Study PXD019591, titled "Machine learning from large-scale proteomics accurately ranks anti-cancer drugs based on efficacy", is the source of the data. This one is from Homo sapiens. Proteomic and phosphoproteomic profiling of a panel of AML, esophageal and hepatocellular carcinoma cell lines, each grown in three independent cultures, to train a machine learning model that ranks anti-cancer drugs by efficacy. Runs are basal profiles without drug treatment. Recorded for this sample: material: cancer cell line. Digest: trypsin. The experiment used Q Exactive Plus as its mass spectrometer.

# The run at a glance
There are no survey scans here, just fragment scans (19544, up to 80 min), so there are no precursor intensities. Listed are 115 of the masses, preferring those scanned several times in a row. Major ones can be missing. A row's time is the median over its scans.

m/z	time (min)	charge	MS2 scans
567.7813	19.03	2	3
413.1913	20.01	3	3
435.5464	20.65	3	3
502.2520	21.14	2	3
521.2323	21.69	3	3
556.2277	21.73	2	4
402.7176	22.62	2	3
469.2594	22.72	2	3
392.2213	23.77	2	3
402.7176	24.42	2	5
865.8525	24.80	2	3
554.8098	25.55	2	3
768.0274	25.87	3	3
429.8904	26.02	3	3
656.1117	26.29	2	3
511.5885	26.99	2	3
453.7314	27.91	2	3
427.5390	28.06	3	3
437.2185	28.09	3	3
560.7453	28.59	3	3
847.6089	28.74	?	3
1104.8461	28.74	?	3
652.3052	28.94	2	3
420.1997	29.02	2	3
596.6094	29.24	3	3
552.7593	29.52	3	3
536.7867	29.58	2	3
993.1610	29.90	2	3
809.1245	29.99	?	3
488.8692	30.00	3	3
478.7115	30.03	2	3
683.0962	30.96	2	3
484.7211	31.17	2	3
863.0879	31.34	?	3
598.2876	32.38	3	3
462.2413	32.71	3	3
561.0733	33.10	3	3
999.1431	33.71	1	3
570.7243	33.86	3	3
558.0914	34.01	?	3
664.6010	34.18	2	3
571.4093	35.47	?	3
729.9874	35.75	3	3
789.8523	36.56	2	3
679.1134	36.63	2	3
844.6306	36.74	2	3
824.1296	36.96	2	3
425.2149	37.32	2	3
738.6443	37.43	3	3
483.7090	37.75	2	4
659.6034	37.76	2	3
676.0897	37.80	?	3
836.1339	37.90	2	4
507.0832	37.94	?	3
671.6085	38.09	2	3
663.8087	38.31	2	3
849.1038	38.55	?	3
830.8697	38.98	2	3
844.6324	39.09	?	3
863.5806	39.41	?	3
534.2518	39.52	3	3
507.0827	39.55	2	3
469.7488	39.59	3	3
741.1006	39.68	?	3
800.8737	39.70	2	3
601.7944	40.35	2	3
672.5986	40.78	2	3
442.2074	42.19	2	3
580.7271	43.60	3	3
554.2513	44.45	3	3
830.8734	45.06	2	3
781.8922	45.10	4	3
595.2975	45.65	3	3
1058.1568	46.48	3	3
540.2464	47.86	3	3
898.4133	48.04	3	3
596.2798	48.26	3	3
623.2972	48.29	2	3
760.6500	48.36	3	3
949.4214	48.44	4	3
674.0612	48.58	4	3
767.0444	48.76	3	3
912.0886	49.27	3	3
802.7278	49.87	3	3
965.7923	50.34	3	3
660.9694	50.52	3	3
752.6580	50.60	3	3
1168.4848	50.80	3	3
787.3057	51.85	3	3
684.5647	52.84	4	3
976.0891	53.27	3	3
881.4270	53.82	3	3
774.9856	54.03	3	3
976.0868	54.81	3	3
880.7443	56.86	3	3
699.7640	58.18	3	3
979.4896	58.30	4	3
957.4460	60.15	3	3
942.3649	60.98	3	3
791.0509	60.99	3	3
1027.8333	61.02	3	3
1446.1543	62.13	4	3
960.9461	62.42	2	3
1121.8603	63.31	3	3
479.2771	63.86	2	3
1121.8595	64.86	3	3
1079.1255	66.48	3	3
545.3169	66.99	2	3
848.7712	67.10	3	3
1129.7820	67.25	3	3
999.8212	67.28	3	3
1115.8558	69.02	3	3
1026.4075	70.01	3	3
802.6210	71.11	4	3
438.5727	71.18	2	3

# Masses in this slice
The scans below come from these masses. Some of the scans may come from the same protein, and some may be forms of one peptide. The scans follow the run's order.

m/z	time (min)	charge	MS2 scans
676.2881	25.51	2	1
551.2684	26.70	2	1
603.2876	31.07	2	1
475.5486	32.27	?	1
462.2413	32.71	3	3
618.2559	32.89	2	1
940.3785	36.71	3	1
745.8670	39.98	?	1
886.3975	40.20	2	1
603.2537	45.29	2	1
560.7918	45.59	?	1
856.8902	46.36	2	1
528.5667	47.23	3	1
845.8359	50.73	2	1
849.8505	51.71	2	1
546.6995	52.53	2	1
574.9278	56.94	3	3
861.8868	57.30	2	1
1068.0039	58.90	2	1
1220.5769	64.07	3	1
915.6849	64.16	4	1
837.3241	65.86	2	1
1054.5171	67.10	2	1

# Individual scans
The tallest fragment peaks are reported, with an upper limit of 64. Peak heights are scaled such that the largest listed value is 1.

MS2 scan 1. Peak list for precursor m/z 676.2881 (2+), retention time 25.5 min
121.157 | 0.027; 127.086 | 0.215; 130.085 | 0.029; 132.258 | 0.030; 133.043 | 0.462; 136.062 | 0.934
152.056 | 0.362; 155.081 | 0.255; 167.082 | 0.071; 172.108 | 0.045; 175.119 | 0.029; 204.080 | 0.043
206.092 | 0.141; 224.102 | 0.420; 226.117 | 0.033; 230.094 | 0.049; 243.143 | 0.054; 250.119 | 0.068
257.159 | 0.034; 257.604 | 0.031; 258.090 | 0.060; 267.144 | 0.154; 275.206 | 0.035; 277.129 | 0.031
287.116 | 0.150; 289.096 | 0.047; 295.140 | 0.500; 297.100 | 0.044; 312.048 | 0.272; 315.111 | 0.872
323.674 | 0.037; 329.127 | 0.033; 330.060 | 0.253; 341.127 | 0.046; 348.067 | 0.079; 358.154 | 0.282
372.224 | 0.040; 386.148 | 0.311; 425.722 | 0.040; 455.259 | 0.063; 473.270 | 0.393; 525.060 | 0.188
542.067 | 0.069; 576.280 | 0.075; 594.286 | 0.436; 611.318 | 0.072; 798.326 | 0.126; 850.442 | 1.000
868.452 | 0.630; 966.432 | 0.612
Fragment matches:
473.270 → y4
966.432 → y9
155.081 → b2
315.111 → b3
386.148 → b4
130.085 → y1-NH3
257.159 → y2-H2O
455.259 → y4-H2O
868.452 → y9-H3PO4
297.100 → b3-H2O
127.086 → a2
287.116 → a3
358.154 → a4
329.127 → int. PC(cam)A
133.043 → imm C(cam)
Top candidate: GPC(cam)APAASS(ph)PTQK, 60%; GPC(cam)APAAS(ph)SPTQK, 30%
Protein: Beta/gamma crystallin domain-containing protein 2 (CRYBG2, Q8N1P7)

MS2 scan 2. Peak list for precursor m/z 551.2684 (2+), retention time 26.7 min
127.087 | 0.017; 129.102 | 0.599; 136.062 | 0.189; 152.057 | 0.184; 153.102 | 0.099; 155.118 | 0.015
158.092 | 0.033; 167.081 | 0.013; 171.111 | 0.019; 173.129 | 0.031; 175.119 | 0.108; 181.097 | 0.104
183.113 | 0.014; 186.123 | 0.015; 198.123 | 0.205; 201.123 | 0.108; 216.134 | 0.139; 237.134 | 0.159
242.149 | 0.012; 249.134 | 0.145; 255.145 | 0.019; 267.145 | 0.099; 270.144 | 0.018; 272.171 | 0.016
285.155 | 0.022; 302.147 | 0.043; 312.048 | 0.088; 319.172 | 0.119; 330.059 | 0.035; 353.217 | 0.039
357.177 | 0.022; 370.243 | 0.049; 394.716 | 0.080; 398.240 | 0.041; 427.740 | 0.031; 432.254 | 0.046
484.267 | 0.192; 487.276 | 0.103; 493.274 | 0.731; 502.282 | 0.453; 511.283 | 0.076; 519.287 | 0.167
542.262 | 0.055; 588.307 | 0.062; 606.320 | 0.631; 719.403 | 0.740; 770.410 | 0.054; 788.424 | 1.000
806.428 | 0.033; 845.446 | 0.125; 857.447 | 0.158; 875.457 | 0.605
Fragment matches:
175.119 → y1
319.172 → y3
432.254 → y4
519.287 → y5
606.320 → y6
719.403 → y7
216.134 → b2
158.092 → y1-NH3
302.147 → y3-NH3
588.307 → y6-H2O
788.424 → y8-H3PO4
394.716 → y8-H3PO4++
875.457 → y9-H3PO4
198.123 → b2-H2O
285.155 → b3-H3PO4
398.240 → b4-H3PO4
502.282 → precursor-H3PO4++
542.262 → precursor-H2O++
173.129 → int. IS-CO
183.113 → int. IS-H2O
201.123 → int. IS
Top candidate: KSS(ph)ISSISGR, 98%
Protein: Pleckstrin homology-like domain family B member 2 (PHLDB2, Q86SQ0)

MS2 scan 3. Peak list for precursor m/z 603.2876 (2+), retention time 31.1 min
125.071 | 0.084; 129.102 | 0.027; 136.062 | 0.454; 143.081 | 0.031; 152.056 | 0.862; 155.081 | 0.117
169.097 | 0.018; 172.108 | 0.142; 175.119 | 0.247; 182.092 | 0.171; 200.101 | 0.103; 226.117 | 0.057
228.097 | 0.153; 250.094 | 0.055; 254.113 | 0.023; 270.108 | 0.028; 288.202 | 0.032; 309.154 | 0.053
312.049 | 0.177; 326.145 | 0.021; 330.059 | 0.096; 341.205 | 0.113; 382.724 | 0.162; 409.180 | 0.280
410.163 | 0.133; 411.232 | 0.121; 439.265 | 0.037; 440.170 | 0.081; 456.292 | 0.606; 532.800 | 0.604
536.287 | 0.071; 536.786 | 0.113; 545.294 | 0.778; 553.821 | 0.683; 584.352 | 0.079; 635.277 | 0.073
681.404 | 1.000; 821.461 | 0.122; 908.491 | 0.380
Fragment matches:
175.119 → y1
288.202 → y2
456.292 → y4
584.352 → y5
681.404 → y6
341.205 → y6++
200.101 → b2
439.265 → y4-NH3
382.724 → y7-H3PO4++
821.461 → y8-H3PO4
411.232 → y8-H3PO4++
908.491 → y9-H3PO4
182.092 → b2-H2O
270.108 → b3-NH3
326.145 → b4-H2O
172.108 → a2
169.097 → int. PA
226.117 → int. PQ
Top candidate: QASGT(ph)PQPALR, 99%
Protein: Pleckstrin homology-like domain family B member 2 (PHLDB2, Q86SQ0)

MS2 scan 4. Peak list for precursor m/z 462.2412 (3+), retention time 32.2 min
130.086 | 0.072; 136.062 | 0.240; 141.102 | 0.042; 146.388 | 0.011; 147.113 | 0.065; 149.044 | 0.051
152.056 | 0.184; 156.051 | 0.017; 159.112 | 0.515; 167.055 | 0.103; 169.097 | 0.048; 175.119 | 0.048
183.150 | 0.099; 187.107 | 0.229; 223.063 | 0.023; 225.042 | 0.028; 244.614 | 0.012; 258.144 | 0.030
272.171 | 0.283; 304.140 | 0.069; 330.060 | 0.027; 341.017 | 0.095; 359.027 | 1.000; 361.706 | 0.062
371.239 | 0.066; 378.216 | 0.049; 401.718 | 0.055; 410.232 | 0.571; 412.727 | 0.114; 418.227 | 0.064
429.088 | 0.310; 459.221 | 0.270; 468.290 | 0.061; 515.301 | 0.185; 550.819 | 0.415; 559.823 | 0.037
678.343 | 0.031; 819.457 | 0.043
Fragment matches:
175.119 → y1
272.171 → y2
459.221 → y7++
187.107 → b2
258.144 → b3
361.706 → y6-H3PO4++
819.457 → y7-H3PO4
410.232 → y7-H3PO4++
515.301 → y9-H3PO4++
550.819 → y10-H3PO4++
169.097 → b2-H2O
159.112 → a2
Top candidate: SVAPLPPQRS(ph)PR, 99%
Protein: Rhotekin (RTKN, Q9BST9)

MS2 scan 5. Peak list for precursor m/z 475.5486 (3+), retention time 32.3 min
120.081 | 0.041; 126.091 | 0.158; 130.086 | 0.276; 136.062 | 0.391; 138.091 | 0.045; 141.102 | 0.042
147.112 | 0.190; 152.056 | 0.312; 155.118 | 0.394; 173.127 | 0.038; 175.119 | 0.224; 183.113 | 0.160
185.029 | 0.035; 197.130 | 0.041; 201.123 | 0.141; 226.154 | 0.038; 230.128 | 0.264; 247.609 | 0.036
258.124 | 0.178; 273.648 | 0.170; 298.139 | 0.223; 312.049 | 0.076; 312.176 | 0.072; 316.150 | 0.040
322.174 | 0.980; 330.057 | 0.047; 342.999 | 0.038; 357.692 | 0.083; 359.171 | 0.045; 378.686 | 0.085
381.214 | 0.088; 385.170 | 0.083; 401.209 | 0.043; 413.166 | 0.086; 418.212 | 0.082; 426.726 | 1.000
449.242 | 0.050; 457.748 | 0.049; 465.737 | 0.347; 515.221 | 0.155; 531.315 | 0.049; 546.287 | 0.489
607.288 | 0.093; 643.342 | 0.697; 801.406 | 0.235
Fragment matches:
175.119 → y1
312.176 → y2
546.287 → y4
273.648 → y4++
643.342 → y5
322.174 → y5++
357.692 → y6++
801.406 → y7
401.209 → y7++
457.748 → y8++
183.113 → b2-H3PO4
298.139 → b3-H3PO4
413.166 → b4-H3PO4
173.127 → int. LS-CO
201.123 → int. LS
316.150 → int. DLS
Top candidate: S(ph)LDDLSAPPHHR, 99%
Protein: Coiled-coil domain-containing protein 85C (CCDC85C, A6NKD9)

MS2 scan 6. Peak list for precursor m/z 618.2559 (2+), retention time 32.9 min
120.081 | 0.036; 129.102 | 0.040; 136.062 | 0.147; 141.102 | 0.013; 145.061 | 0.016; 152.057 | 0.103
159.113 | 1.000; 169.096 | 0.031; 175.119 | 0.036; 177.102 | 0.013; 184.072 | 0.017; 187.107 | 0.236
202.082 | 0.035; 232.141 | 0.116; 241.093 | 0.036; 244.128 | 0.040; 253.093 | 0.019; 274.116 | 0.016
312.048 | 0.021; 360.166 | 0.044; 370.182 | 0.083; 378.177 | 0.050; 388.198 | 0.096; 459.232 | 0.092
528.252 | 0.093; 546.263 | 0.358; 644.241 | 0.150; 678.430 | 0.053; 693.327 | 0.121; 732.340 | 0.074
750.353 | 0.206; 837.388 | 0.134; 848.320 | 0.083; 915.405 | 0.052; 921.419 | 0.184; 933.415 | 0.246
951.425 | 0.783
Fragment matches:
175.119 → y1
644.241 → y6
145.061 → b2
202.082 → b3
693.327 → b8
750.353 → b9
388.198 → y4-H3PO4
546.263 → y6-H3PO4
184.072 → b3-H2O
732.340 → b9-H2O
Top candidate: GSGYGGLTGGS(ph)SR, 50%; GSGYGGLTGGSS(ph)R, 45%
Protein: CLIP-associating protein 1 (CLASP1, Q7Z460)

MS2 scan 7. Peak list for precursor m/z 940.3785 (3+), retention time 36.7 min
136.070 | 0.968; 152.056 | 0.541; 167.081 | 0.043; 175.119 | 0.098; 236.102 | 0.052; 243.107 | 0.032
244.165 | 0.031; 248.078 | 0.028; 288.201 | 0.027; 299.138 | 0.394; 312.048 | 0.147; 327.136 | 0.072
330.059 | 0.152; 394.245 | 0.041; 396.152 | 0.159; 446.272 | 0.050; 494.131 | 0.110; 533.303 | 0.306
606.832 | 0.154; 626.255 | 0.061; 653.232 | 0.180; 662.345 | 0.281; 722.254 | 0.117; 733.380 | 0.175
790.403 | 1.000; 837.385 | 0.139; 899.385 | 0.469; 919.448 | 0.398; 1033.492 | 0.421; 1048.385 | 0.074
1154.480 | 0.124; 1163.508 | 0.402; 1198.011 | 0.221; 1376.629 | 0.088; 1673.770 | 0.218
Fragment matches:
175.119 → y1
288.201 → y2
446.272 → y4
533.303 → y5
662.345 → y6
733.380 → y7
790.403 → y8
919.448 → y9
1033.492 → y10
1376.629 → y13
1673.770 → y16
837.385 → y16++
1163.508 → y21++
327.136 → b2
494.131 → b3
722.254 → b11++
1154.480 → y21-H2O++
1198.011 → y22-H3PO4++
396.152 → b3-H3PO4
653.232 → b5-H3PO4
1048.385 → b8-H3PO4
299.138 → a2
243.107 → int. NQ
Top candidate: YYS(ph)PC(cam)EEHPAETNQNEGAESGTIR, 99%
Protein: Rho guanine nucleotide exchange factor 35 (ARHGEF35, A5YM69)

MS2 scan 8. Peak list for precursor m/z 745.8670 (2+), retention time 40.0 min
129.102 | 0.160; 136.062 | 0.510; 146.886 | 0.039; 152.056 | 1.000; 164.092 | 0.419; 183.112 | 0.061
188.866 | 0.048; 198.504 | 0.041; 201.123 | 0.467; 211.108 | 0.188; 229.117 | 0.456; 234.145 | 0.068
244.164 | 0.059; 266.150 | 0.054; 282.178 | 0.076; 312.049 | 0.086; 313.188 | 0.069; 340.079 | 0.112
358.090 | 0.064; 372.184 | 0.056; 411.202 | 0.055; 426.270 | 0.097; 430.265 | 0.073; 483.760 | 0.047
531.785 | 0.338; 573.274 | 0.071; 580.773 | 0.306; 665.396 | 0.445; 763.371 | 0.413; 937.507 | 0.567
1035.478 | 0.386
Fragment matches:
244.164 → y2
763.371 → y7
1035.478 → y11
229.117 → b2
129.102 → y1-H2O
313.188 → y3-H3PO4
426.270 → y4-H3PO4
665.396 → y7-H3PO4
937.507 → y11-H3PO4
573.274 → y12-H2O++
211.108 → b2-H2O
201.123 → a2
Top candidate: EVVQGSGAPAALS(ph)PK, 90%
Protein: Beta/gamma crystallin domain-containing protein 2 (CRYBG2, Q8N1P7)

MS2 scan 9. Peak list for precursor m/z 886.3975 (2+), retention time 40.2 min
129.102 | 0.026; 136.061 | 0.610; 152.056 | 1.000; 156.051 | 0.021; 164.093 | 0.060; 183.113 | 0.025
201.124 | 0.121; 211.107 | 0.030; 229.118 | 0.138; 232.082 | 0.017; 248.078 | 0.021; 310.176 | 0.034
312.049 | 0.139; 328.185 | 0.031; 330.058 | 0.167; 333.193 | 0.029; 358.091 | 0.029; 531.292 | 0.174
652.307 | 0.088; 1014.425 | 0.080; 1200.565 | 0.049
Fragment matches:
333.193 → y2
531.292 → y4
1014.425 → y9
229.118 → b2
328.185 → b3
129.102 → y1-H2O
211.107 → b2-H2O
310.176 → b3-H2O
201.124 → a2
Top candidate: EVVQGSSASAASS(ph)PTWK, 65%; EVVQGSSASAAS(ph)SPTWK, 15%; EVVQGSSAS(ph)AASSPTWK, 10%
Protein: Beta/gamma crystallin domain-containing protein 2 (CRYBG2, Q8N1P7)

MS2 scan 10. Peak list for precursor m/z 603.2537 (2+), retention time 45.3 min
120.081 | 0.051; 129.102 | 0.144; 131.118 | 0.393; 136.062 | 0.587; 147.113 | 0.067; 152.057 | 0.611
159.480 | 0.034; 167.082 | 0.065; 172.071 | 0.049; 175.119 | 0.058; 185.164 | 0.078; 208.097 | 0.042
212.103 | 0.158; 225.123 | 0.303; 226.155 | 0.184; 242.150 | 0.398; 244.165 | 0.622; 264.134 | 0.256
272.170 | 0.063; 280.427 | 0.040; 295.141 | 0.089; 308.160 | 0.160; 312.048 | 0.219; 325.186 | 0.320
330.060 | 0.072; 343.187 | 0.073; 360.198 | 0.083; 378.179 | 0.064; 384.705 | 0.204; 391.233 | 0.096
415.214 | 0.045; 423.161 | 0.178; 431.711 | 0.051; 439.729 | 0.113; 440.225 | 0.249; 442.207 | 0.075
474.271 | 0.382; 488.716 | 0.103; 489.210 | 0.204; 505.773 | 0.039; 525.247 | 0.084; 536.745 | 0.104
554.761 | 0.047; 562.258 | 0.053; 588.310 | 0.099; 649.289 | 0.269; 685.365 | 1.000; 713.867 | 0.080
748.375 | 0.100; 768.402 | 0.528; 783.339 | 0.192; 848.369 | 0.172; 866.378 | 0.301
Fragment matches:
147.113 → y1
244.165 → y2
391.233 → y3
783.339 → y6
242.150 → b2
423.161 → b3
129.102 → y1-H2O
226.155 → y2-H2O
474.271 → y4-H3PO4
588.310 → y5-H3PO4
685.365 → y6-H3PO4
343.187 → y6-H3PO4++
866.378 → y7-H3PO4
225.123 → b2-NH3
325.186 → b3-H3PO4
212.103 → int. PN
120.081 → imm F
Top candidate: LQT(ph)PNT(ph)FPK, 99%
Protein: Nucleolar and coiled-body phosphoprotein 1 (NOLC1, Q14978)

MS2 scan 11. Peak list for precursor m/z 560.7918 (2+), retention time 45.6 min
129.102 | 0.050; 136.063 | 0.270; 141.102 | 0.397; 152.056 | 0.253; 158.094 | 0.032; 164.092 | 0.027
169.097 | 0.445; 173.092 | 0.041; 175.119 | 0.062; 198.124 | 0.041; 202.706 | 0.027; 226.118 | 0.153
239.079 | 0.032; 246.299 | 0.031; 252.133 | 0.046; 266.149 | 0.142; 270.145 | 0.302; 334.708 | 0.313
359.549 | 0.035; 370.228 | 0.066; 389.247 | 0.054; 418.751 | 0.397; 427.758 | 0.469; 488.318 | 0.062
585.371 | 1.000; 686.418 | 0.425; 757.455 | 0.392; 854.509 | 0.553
Fragment matches:
175.119 → y1
389.247 → y3
488.318 → y4
585.371 → y5
686.418 → y6
757.455 → y7
854.509 → y8
427.758 → y8++
158.094 → y1-NH3
334.708 → y6-H2O++
370.228 → y7-H2O++
418.751 → y8-H2O++
169.097 → b2-H3PO4
266.149 → b3-H3PO4
239.079 → a2
173.092 → int. AT
252.133 → int. PAT-H2O
270.145 → int. PAT
Top candidate: S(ph)VPATPVLTR, 99%
Protein: Coiled-coil domain-containing protein 120 (CCDC120, Q96HB5)

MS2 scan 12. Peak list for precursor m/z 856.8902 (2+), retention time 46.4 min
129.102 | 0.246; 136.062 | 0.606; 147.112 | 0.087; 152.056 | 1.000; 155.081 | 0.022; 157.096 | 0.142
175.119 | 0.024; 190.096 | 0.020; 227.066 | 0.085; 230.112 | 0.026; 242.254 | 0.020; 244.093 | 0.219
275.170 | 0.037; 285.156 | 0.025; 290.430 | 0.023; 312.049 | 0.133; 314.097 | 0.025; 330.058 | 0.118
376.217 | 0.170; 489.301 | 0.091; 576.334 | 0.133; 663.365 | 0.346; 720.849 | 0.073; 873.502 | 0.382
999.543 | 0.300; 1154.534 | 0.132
Fragment matches:
147.112 → y1
275.170 → y2
376.217 → y3
489.301 → y4
576.334 → y5
663.365 → y6
873.502 → y8
157.096 → b2
285.156 → b3
999.543 → y10-H3PO4
129.102 → a2
230.112 → int. TQ
244.093 → int. QD
Top candidate: GVQDSEGS(ph)PISSLTQK, 95%
Protein: Beta/gamma crystallin domain-containing protein 2 (CRYBG2, Q8N1P7)

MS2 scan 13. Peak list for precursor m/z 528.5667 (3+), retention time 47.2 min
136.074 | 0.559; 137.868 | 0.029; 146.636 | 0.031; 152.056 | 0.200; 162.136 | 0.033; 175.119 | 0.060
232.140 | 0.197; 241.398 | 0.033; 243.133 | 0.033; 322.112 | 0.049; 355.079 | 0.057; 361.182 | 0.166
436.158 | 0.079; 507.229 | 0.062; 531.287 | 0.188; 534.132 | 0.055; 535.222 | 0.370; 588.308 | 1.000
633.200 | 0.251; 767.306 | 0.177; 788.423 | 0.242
Fragment matches:
175.119 → y1
232.140 → y2
361.182 → y3
531.287 → y5
588.308 → y6
788.423 → y8
534.132 → b4
633.200 → b5
322.112 → b3-H3PO4
436.158 → b4-H3PO4
535.222 → b5-H3PO4
243.133 → int. LE
136.074 → imm Y
Top candidate: S(ph)HDNVYSLGGLEGR, 99%
Protein: Pleckstrin homology-like domain family B member 2 (PHLDB2, Q86SQ0)

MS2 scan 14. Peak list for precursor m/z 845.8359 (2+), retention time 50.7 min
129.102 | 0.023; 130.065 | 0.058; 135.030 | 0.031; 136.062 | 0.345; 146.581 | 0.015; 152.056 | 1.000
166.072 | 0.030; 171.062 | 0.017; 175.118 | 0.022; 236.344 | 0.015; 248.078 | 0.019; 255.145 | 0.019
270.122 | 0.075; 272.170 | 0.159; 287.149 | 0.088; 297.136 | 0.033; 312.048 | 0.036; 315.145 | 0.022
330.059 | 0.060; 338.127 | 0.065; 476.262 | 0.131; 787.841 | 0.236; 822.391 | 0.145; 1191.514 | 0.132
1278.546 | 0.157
Fragment matches:
175.118 → y1
272.170 → y2
476.262 → y4
822.391 → y7
315.145 → b2
255.145 → y2-NH3
1191.514 → y11-H3PO4
1278.546 → y12-H3PO4
297.136 → b2-H2O
287.149 → a2
Top candidate: QWSGS(ph)QDSQMGFPR, 80%; QWS(ph)GSQDSQMGFPR, 5%
Protein: Coiled-coil domain-containing protein 120 (CCDC120, Q96HB5)

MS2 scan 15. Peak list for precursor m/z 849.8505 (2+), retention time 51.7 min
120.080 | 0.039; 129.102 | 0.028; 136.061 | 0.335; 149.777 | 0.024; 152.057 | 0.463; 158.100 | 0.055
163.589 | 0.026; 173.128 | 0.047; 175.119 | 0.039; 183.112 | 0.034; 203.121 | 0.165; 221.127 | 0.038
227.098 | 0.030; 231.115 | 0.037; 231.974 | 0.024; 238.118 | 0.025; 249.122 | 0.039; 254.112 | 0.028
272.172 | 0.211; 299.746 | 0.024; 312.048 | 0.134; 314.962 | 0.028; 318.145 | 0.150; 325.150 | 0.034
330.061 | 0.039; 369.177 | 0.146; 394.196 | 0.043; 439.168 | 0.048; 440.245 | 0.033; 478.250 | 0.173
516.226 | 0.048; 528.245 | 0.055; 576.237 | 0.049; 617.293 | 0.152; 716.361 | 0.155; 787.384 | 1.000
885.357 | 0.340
Fragment matches:
175.119 → y1
272.172 → y2
439.168 → y3
576.237 → y4
885.357 → y7
528.245 → y9++
249.122 → b2
478.250 → y4-H3PO4
787.384 → y7-H3PO4
394.196 → y7-H3PO4++
231.115 → b2-H2O
318.145 → b3-H3PO4
617.293 → b6-H3PO4
716.361 → b7-H3PO4
221.127 → a2
120.080 → imm F
Top candidate: TFS(ph)LDAVPPDHS(ph)PR, 85%; T(ph)FSLDAVPPDHS(ph)PR, 10%
Protein: Rhotekin (RTKN, Q9BST9)

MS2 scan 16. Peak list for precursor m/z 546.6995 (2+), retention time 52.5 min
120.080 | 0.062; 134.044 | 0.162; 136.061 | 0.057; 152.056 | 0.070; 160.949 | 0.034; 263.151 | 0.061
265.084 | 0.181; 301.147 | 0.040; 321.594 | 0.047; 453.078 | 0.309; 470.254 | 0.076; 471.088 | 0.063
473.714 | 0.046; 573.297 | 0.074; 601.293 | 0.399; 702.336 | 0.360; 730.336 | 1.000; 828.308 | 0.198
Fragment matches:
134.044 → y1
265.084 → y2
828.308 → b6
470.254 → b4-H3PO4
601.293 → b5-H3PO4
301.147 → b5-H3PO4++
730.336 → b6-H3PO4
Top candidate: RLMS(ph)MEMD, 99%
Protein: Prostaglandin F2 receptor negative regulator (PTGFRN, Q9P2B2)

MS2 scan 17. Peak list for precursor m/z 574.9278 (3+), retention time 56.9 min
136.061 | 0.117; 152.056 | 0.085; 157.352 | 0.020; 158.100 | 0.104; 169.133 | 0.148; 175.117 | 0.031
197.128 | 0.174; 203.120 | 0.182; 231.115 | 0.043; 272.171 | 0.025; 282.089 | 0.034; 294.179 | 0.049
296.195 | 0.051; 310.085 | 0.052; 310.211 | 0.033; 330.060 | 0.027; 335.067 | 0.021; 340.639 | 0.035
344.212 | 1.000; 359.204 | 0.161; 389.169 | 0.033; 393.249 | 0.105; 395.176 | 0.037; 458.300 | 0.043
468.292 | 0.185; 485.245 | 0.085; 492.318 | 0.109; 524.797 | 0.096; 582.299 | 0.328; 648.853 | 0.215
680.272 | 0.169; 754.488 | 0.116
Fragment matches:
175.117 → y1
359.204 → y3
680.272 → y6
340.639 → y6++
389.169 → y7++
231.115 → b2
485.245 → y5-H3PO4
582.299 → y6-H3PO4
203.120 → a2
294.179 → int. VPP
296.195 → int. PVV
393.249 → int. VPPV
492.318 → int. PPVVV
Top candidate: MVPPVVVGS(ph)PPGS(ph)PSR, 90%
Protein: Beta/gamma crystallin domain-containing protein 2 (CRYBG2, Q8N1P7)

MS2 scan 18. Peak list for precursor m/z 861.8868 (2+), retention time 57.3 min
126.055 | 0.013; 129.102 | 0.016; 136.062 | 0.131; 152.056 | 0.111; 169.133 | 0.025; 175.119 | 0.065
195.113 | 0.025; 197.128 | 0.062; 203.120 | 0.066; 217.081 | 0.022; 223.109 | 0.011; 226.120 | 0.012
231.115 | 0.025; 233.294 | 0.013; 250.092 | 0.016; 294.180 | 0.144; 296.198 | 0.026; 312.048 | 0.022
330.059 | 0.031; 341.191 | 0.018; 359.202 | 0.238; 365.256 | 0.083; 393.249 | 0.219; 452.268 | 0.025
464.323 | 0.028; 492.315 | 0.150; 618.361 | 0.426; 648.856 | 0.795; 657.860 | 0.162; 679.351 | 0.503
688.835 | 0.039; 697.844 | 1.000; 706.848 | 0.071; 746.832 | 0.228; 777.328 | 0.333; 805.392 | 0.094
The same neutral mass as scan 17, at another charge and at about the same time. Shared peaks include scan 17's b2, y1 and y3.
Fragment matches:
175.119 → y1
359.202 → y3
777.328 → y7
746.832 → y14++
231.115 → b2
341.191 → y3-H2O
679.351 → y7-H3PO4
697.844 → y14-H3PO4++
203.120 → a2
169.133 → int. VP-CO
195.113 → int. PP
197.128 → int. VP
294.180 → int. VPP
296.198 → int. PVV
393.249 → int. VPPV
492.315 → int. PPVVV
Top candidate: MVPPVVVGS(ph)PPGS(ph)PSR, 85%
Protein: Beta/gamma crystallin domain-containing protein 2 (CRYBG2, Q8N1P7)

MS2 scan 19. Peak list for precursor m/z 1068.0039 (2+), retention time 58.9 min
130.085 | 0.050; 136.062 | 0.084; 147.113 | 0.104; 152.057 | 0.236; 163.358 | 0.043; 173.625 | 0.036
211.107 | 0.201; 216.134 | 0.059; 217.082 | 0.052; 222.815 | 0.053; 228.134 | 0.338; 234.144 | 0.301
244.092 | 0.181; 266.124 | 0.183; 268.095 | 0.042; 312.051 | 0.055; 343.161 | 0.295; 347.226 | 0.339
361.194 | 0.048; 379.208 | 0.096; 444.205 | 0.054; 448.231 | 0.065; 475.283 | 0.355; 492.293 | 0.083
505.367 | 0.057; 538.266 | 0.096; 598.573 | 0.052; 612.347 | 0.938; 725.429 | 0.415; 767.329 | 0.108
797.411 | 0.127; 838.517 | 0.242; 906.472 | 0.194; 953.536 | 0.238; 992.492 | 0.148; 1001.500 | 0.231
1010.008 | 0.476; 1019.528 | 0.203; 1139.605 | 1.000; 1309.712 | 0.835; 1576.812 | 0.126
Fragment matches:
147.113 → y1
234.144 → y2
347.226 → y3
475.283 → y4
612.347 → y5
725.429 → y6
838.517 → y7
953.536 → y8
1139.605 → y10
1309.712 → y12
228.134 → b2
343.161 → b3
444.205 → b4
130.085 → y1-NH3
216.134 → y2-H2O
797.411 → y15-H3PO4++
211.107 → b2-NH3
217.082 → int. DT
244.092 → int. QD
266.124 → int. HQ
379.208 → int. IHQ
492.293 → int. IIHQ
Top candidate: VQDTS(ph)NTGLGEDIIHQLSK, 70%; VQDTSNT(ph)GLGEDIIHQLSK, 30%
Protein: WD repeat-containing protein 75 (WDR75, Q8IWA0)

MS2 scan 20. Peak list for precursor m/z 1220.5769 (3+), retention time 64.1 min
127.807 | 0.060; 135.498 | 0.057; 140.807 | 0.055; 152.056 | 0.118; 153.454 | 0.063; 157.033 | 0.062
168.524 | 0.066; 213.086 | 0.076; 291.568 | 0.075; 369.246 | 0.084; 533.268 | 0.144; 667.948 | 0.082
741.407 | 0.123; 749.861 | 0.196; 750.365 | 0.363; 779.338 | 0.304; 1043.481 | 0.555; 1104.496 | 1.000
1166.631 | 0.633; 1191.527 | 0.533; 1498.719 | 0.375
Fragment matches:
533.268 → y4
779.338 → y6
1104.496 → y9
1191.527 → y10
1498.719 → y13
749.861 → y13++
369.246 → b4
741.407 → b7
1166.631 → b11
213.086 → int. PD
Top candidate: LAALKDEPQTVPDVPSFGES(ph)PPLSPIDMDTQER, 60%; LAALKDEPQTVPDVPS(ph)FGESPPLSPIDMDTQER, 30%
Protein: Transcription factor JunD (JUND, P17535)

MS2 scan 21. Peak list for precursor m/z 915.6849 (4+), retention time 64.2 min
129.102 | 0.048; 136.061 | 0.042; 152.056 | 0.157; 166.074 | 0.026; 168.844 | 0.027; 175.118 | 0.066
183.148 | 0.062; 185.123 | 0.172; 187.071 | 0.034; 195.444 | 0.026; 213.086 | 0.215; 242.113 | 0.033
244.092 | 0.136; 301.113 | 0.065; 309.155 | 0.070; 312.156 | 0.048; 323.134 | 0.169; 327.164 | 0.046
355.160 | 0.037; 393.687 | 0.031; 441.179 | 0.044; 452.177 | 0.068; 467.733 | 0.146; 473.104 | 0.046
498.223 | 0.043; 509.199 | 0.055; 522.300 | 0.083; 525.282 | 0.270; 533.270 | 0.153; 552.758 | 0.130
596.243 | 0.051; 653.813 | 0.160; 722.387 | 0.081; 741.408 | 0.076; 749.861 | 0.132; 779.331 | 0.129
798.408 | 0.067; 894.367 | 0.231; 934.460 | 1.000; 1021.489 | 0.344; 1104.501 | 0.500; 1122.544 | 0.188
Fragment matches:
175.118 → y1
533.270 → y4
779.331 → y6
894.367 → y7
1104.501 → y9
552.758 → y9++
749.861 → y13++
741.408 → b7
525.282 → b10-H3PO4++
312.156 → int. VPD
355.160 → int. EPQ
Top candidate: LAALKDEPQT(ph)VPDVPSFGESPPLSPIDMDTQER, 55%; LAALKDEPQTVPDVPSFGES(ph)PPLSPIDMDTQER, 25%; LAALKDEPQTVPDVPS(ph)FGESPPLSPIDMDTQER, 5%
Protein: Transcription factor JunD (JUND, P17535)

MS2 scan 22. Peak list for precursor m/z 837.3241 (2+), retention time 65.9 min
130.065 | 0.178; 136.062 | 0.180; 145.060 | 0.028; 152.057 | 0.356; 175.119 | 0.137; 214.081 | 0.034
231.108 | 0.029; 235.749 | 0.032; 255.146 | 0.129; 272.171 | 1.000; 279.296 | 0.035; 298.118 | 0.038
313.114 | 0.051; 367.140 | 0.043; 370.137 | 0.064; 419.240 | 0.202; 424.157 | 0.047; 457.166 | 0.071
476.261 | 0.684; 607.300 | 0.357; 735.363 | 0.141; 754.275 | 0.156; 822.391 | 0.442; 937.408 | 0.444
Fragment matches:
175.119 → y1
272.171 → y2
419.240 → y3
476.261 → y4
607.300 → y5
735.363 → y6
822.391 → y7
298.118 → b2
255.146 → y2-NH3
367.140 → b3-H3PO4
424.157 → b4-H3PO4
754.275 → b7-H3PO4
145.060 → int. GS
Top candidate: (pyro)-QWS(ph)GSQDSQMGFPR, 90%; (pyro)-QWSGS(ph)QDSQMGFPR, 10%
Protein: Coiled-coil domain-containing protein 120 (CCDC120, Q96HB5)

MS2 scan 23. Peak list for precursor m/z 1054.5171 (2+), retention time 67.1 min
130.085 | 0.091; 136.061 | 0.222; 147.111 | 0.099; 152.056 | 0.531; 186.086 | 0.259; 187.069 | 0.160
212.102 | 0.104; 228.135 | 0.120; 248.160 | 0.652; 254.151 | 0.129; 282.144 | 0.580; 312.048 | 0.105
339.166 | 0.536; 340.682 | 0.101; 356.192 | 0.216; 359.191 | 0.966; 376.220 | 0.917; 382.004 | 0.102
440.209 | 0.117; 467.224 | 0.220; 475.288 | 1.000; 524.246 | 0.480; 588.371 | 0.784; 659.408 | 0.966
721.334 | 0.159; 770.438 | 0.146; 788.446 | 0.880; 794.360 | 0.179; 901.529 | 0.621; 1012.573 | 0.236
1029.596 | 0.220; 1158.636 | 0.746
Fragment matches:
147.111 → y1
248.160 → y2
376.220 → y3
475.288 → y4
588.371 → y5
659.408 → y6
788.446 → y7
901.529 → y8
1029.596 → y9
1158.636 → y10
187.069 → b2
130.085 → y1-NH3
359.191 → y3-NH3
770.438 → y7-H2O
1012.573 → y9-NH3
282.144 → b3-H2O
339.166 → b4-H2O
467.224 → b5-H2O
524.246 → b6-H2O
186.086 → int. GQ
228.135 → int. VQ
356.192 → int. GLGQ
Top candidate: EGLGQGQS(ph)LEQLEALVQTK, 99%
Protein: Homer protein homolog 3 (HOMER3, Q9NSC5)

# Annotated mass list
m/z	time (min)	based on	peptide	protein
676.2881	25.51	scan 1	GPC(cam)APAASS(ph)PTQK (site uncertain)	CRYBG2
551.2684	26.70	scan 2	KSS(ph)ISSISGR	PHLDB2
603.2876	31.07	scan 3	QASGT(ph)PQPALR	PHLDB2
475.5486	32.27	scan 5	S(ph)LDDLSAPPHHR	CCDC85C
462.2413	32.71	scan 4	SVAPLPPQRS(ph)PR	RTKN
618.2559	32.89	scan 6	GSGYGGLTGGS(ph)SR (site uncertain)	CLASP1
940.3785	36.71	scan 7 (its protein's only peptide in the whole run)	YYS(ph)PC(cam)EEHPAETNQNEGAESGTIR	ARHGEF35 (rests on one peptide)
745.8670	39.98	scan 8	EVVQGSGAPAALS(ph)PK	CRYBG2
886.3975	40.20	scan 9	EVVQGSSASAASS(ph)PTWK (site uncertain)	CRYBG2
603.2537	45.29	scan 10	LQT(ph)PNT(ph)FPK	NOLC1
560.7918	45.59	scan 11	S(ph)VPATPVLTR	CCDC120
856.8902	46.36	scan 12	GVQDSEGS(ph)PISSLTQK	CRYBG2
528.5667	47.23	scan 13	S(ph)HDNVYSLGGLEGR	PHLDB2
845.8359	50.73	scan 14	QWSGS(ph)QDSQMGFPR (site uncertain)	CCDC120
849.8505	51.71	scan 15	TFS(ph)LDAVPPDHS(ph)PR (site uncertain)	RTKN
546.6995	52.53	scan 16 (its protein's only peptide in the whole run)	RLMS(ph)MEMD	PTGFRN (rests on one peptide)
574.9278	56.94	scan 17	MVPPVVVGS(ph)PPGS(ph)PSR	CRYBG2
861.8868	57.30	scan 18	MVPPVVVGS(ph)PPGS(ph)PSR	CRYBG2
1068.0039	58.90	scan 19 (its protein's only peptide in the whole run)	VQDTS(ph)NTGLGEDIIHQLSK (site uncertain)	WDR75 (rests on one peptide)
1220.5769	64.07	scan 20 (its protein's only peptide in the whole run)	LAALKDEPQTVPDVPSFGES(ph)PPLSPIDMDTQER (site uncertain)	JUND (rests on one peptide)
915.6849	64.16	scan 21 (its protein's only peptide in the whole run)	LAALKDEPQT(ph)VPDVPSFGESPPLSPIDMDTQER (site uncertain)	JUND (rests on one peptide)
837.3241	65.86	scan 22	(pyro)-QWS(ph)GSQDSQMGFPR (site uncertain)	CCDC120
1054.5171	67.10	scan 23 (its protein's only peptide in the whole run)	EGLGQGQS(ph)LEQLEALVQTK	HOMER3 (rests on one peptide)

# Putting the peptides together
- Scans 1, 8, 9, 12, 17 and 18: 5 peptides of Beta/gamma crystallin domain-containing protein 2 (CRYBG2, Q8N1P7). These scans cover residues 216-231, 479-495, 602-629 and 681-696 of its 1661 residues.
- Scans 2, 3 and 13: 3 peptides of Pleckstrin homology-like domain family B member 2 (PHLDB2, Q86SQ0). These scans cover residues 157-170, 400-410 and 413-422 of its 1253 residues.
- Scans 4 and 15: 2 peptides of Rhotekin (RTKN, Q9BST9). These scans cover residues 518-531 and 534-545 of its 563 residues.
- Scans 11, 14 and 22: 2 peptides of Coiled-coil domain-containing protein 120 (CCDC120, Q96HB5). These scans cover residues 302-311 and 327-340 of its 630 residues.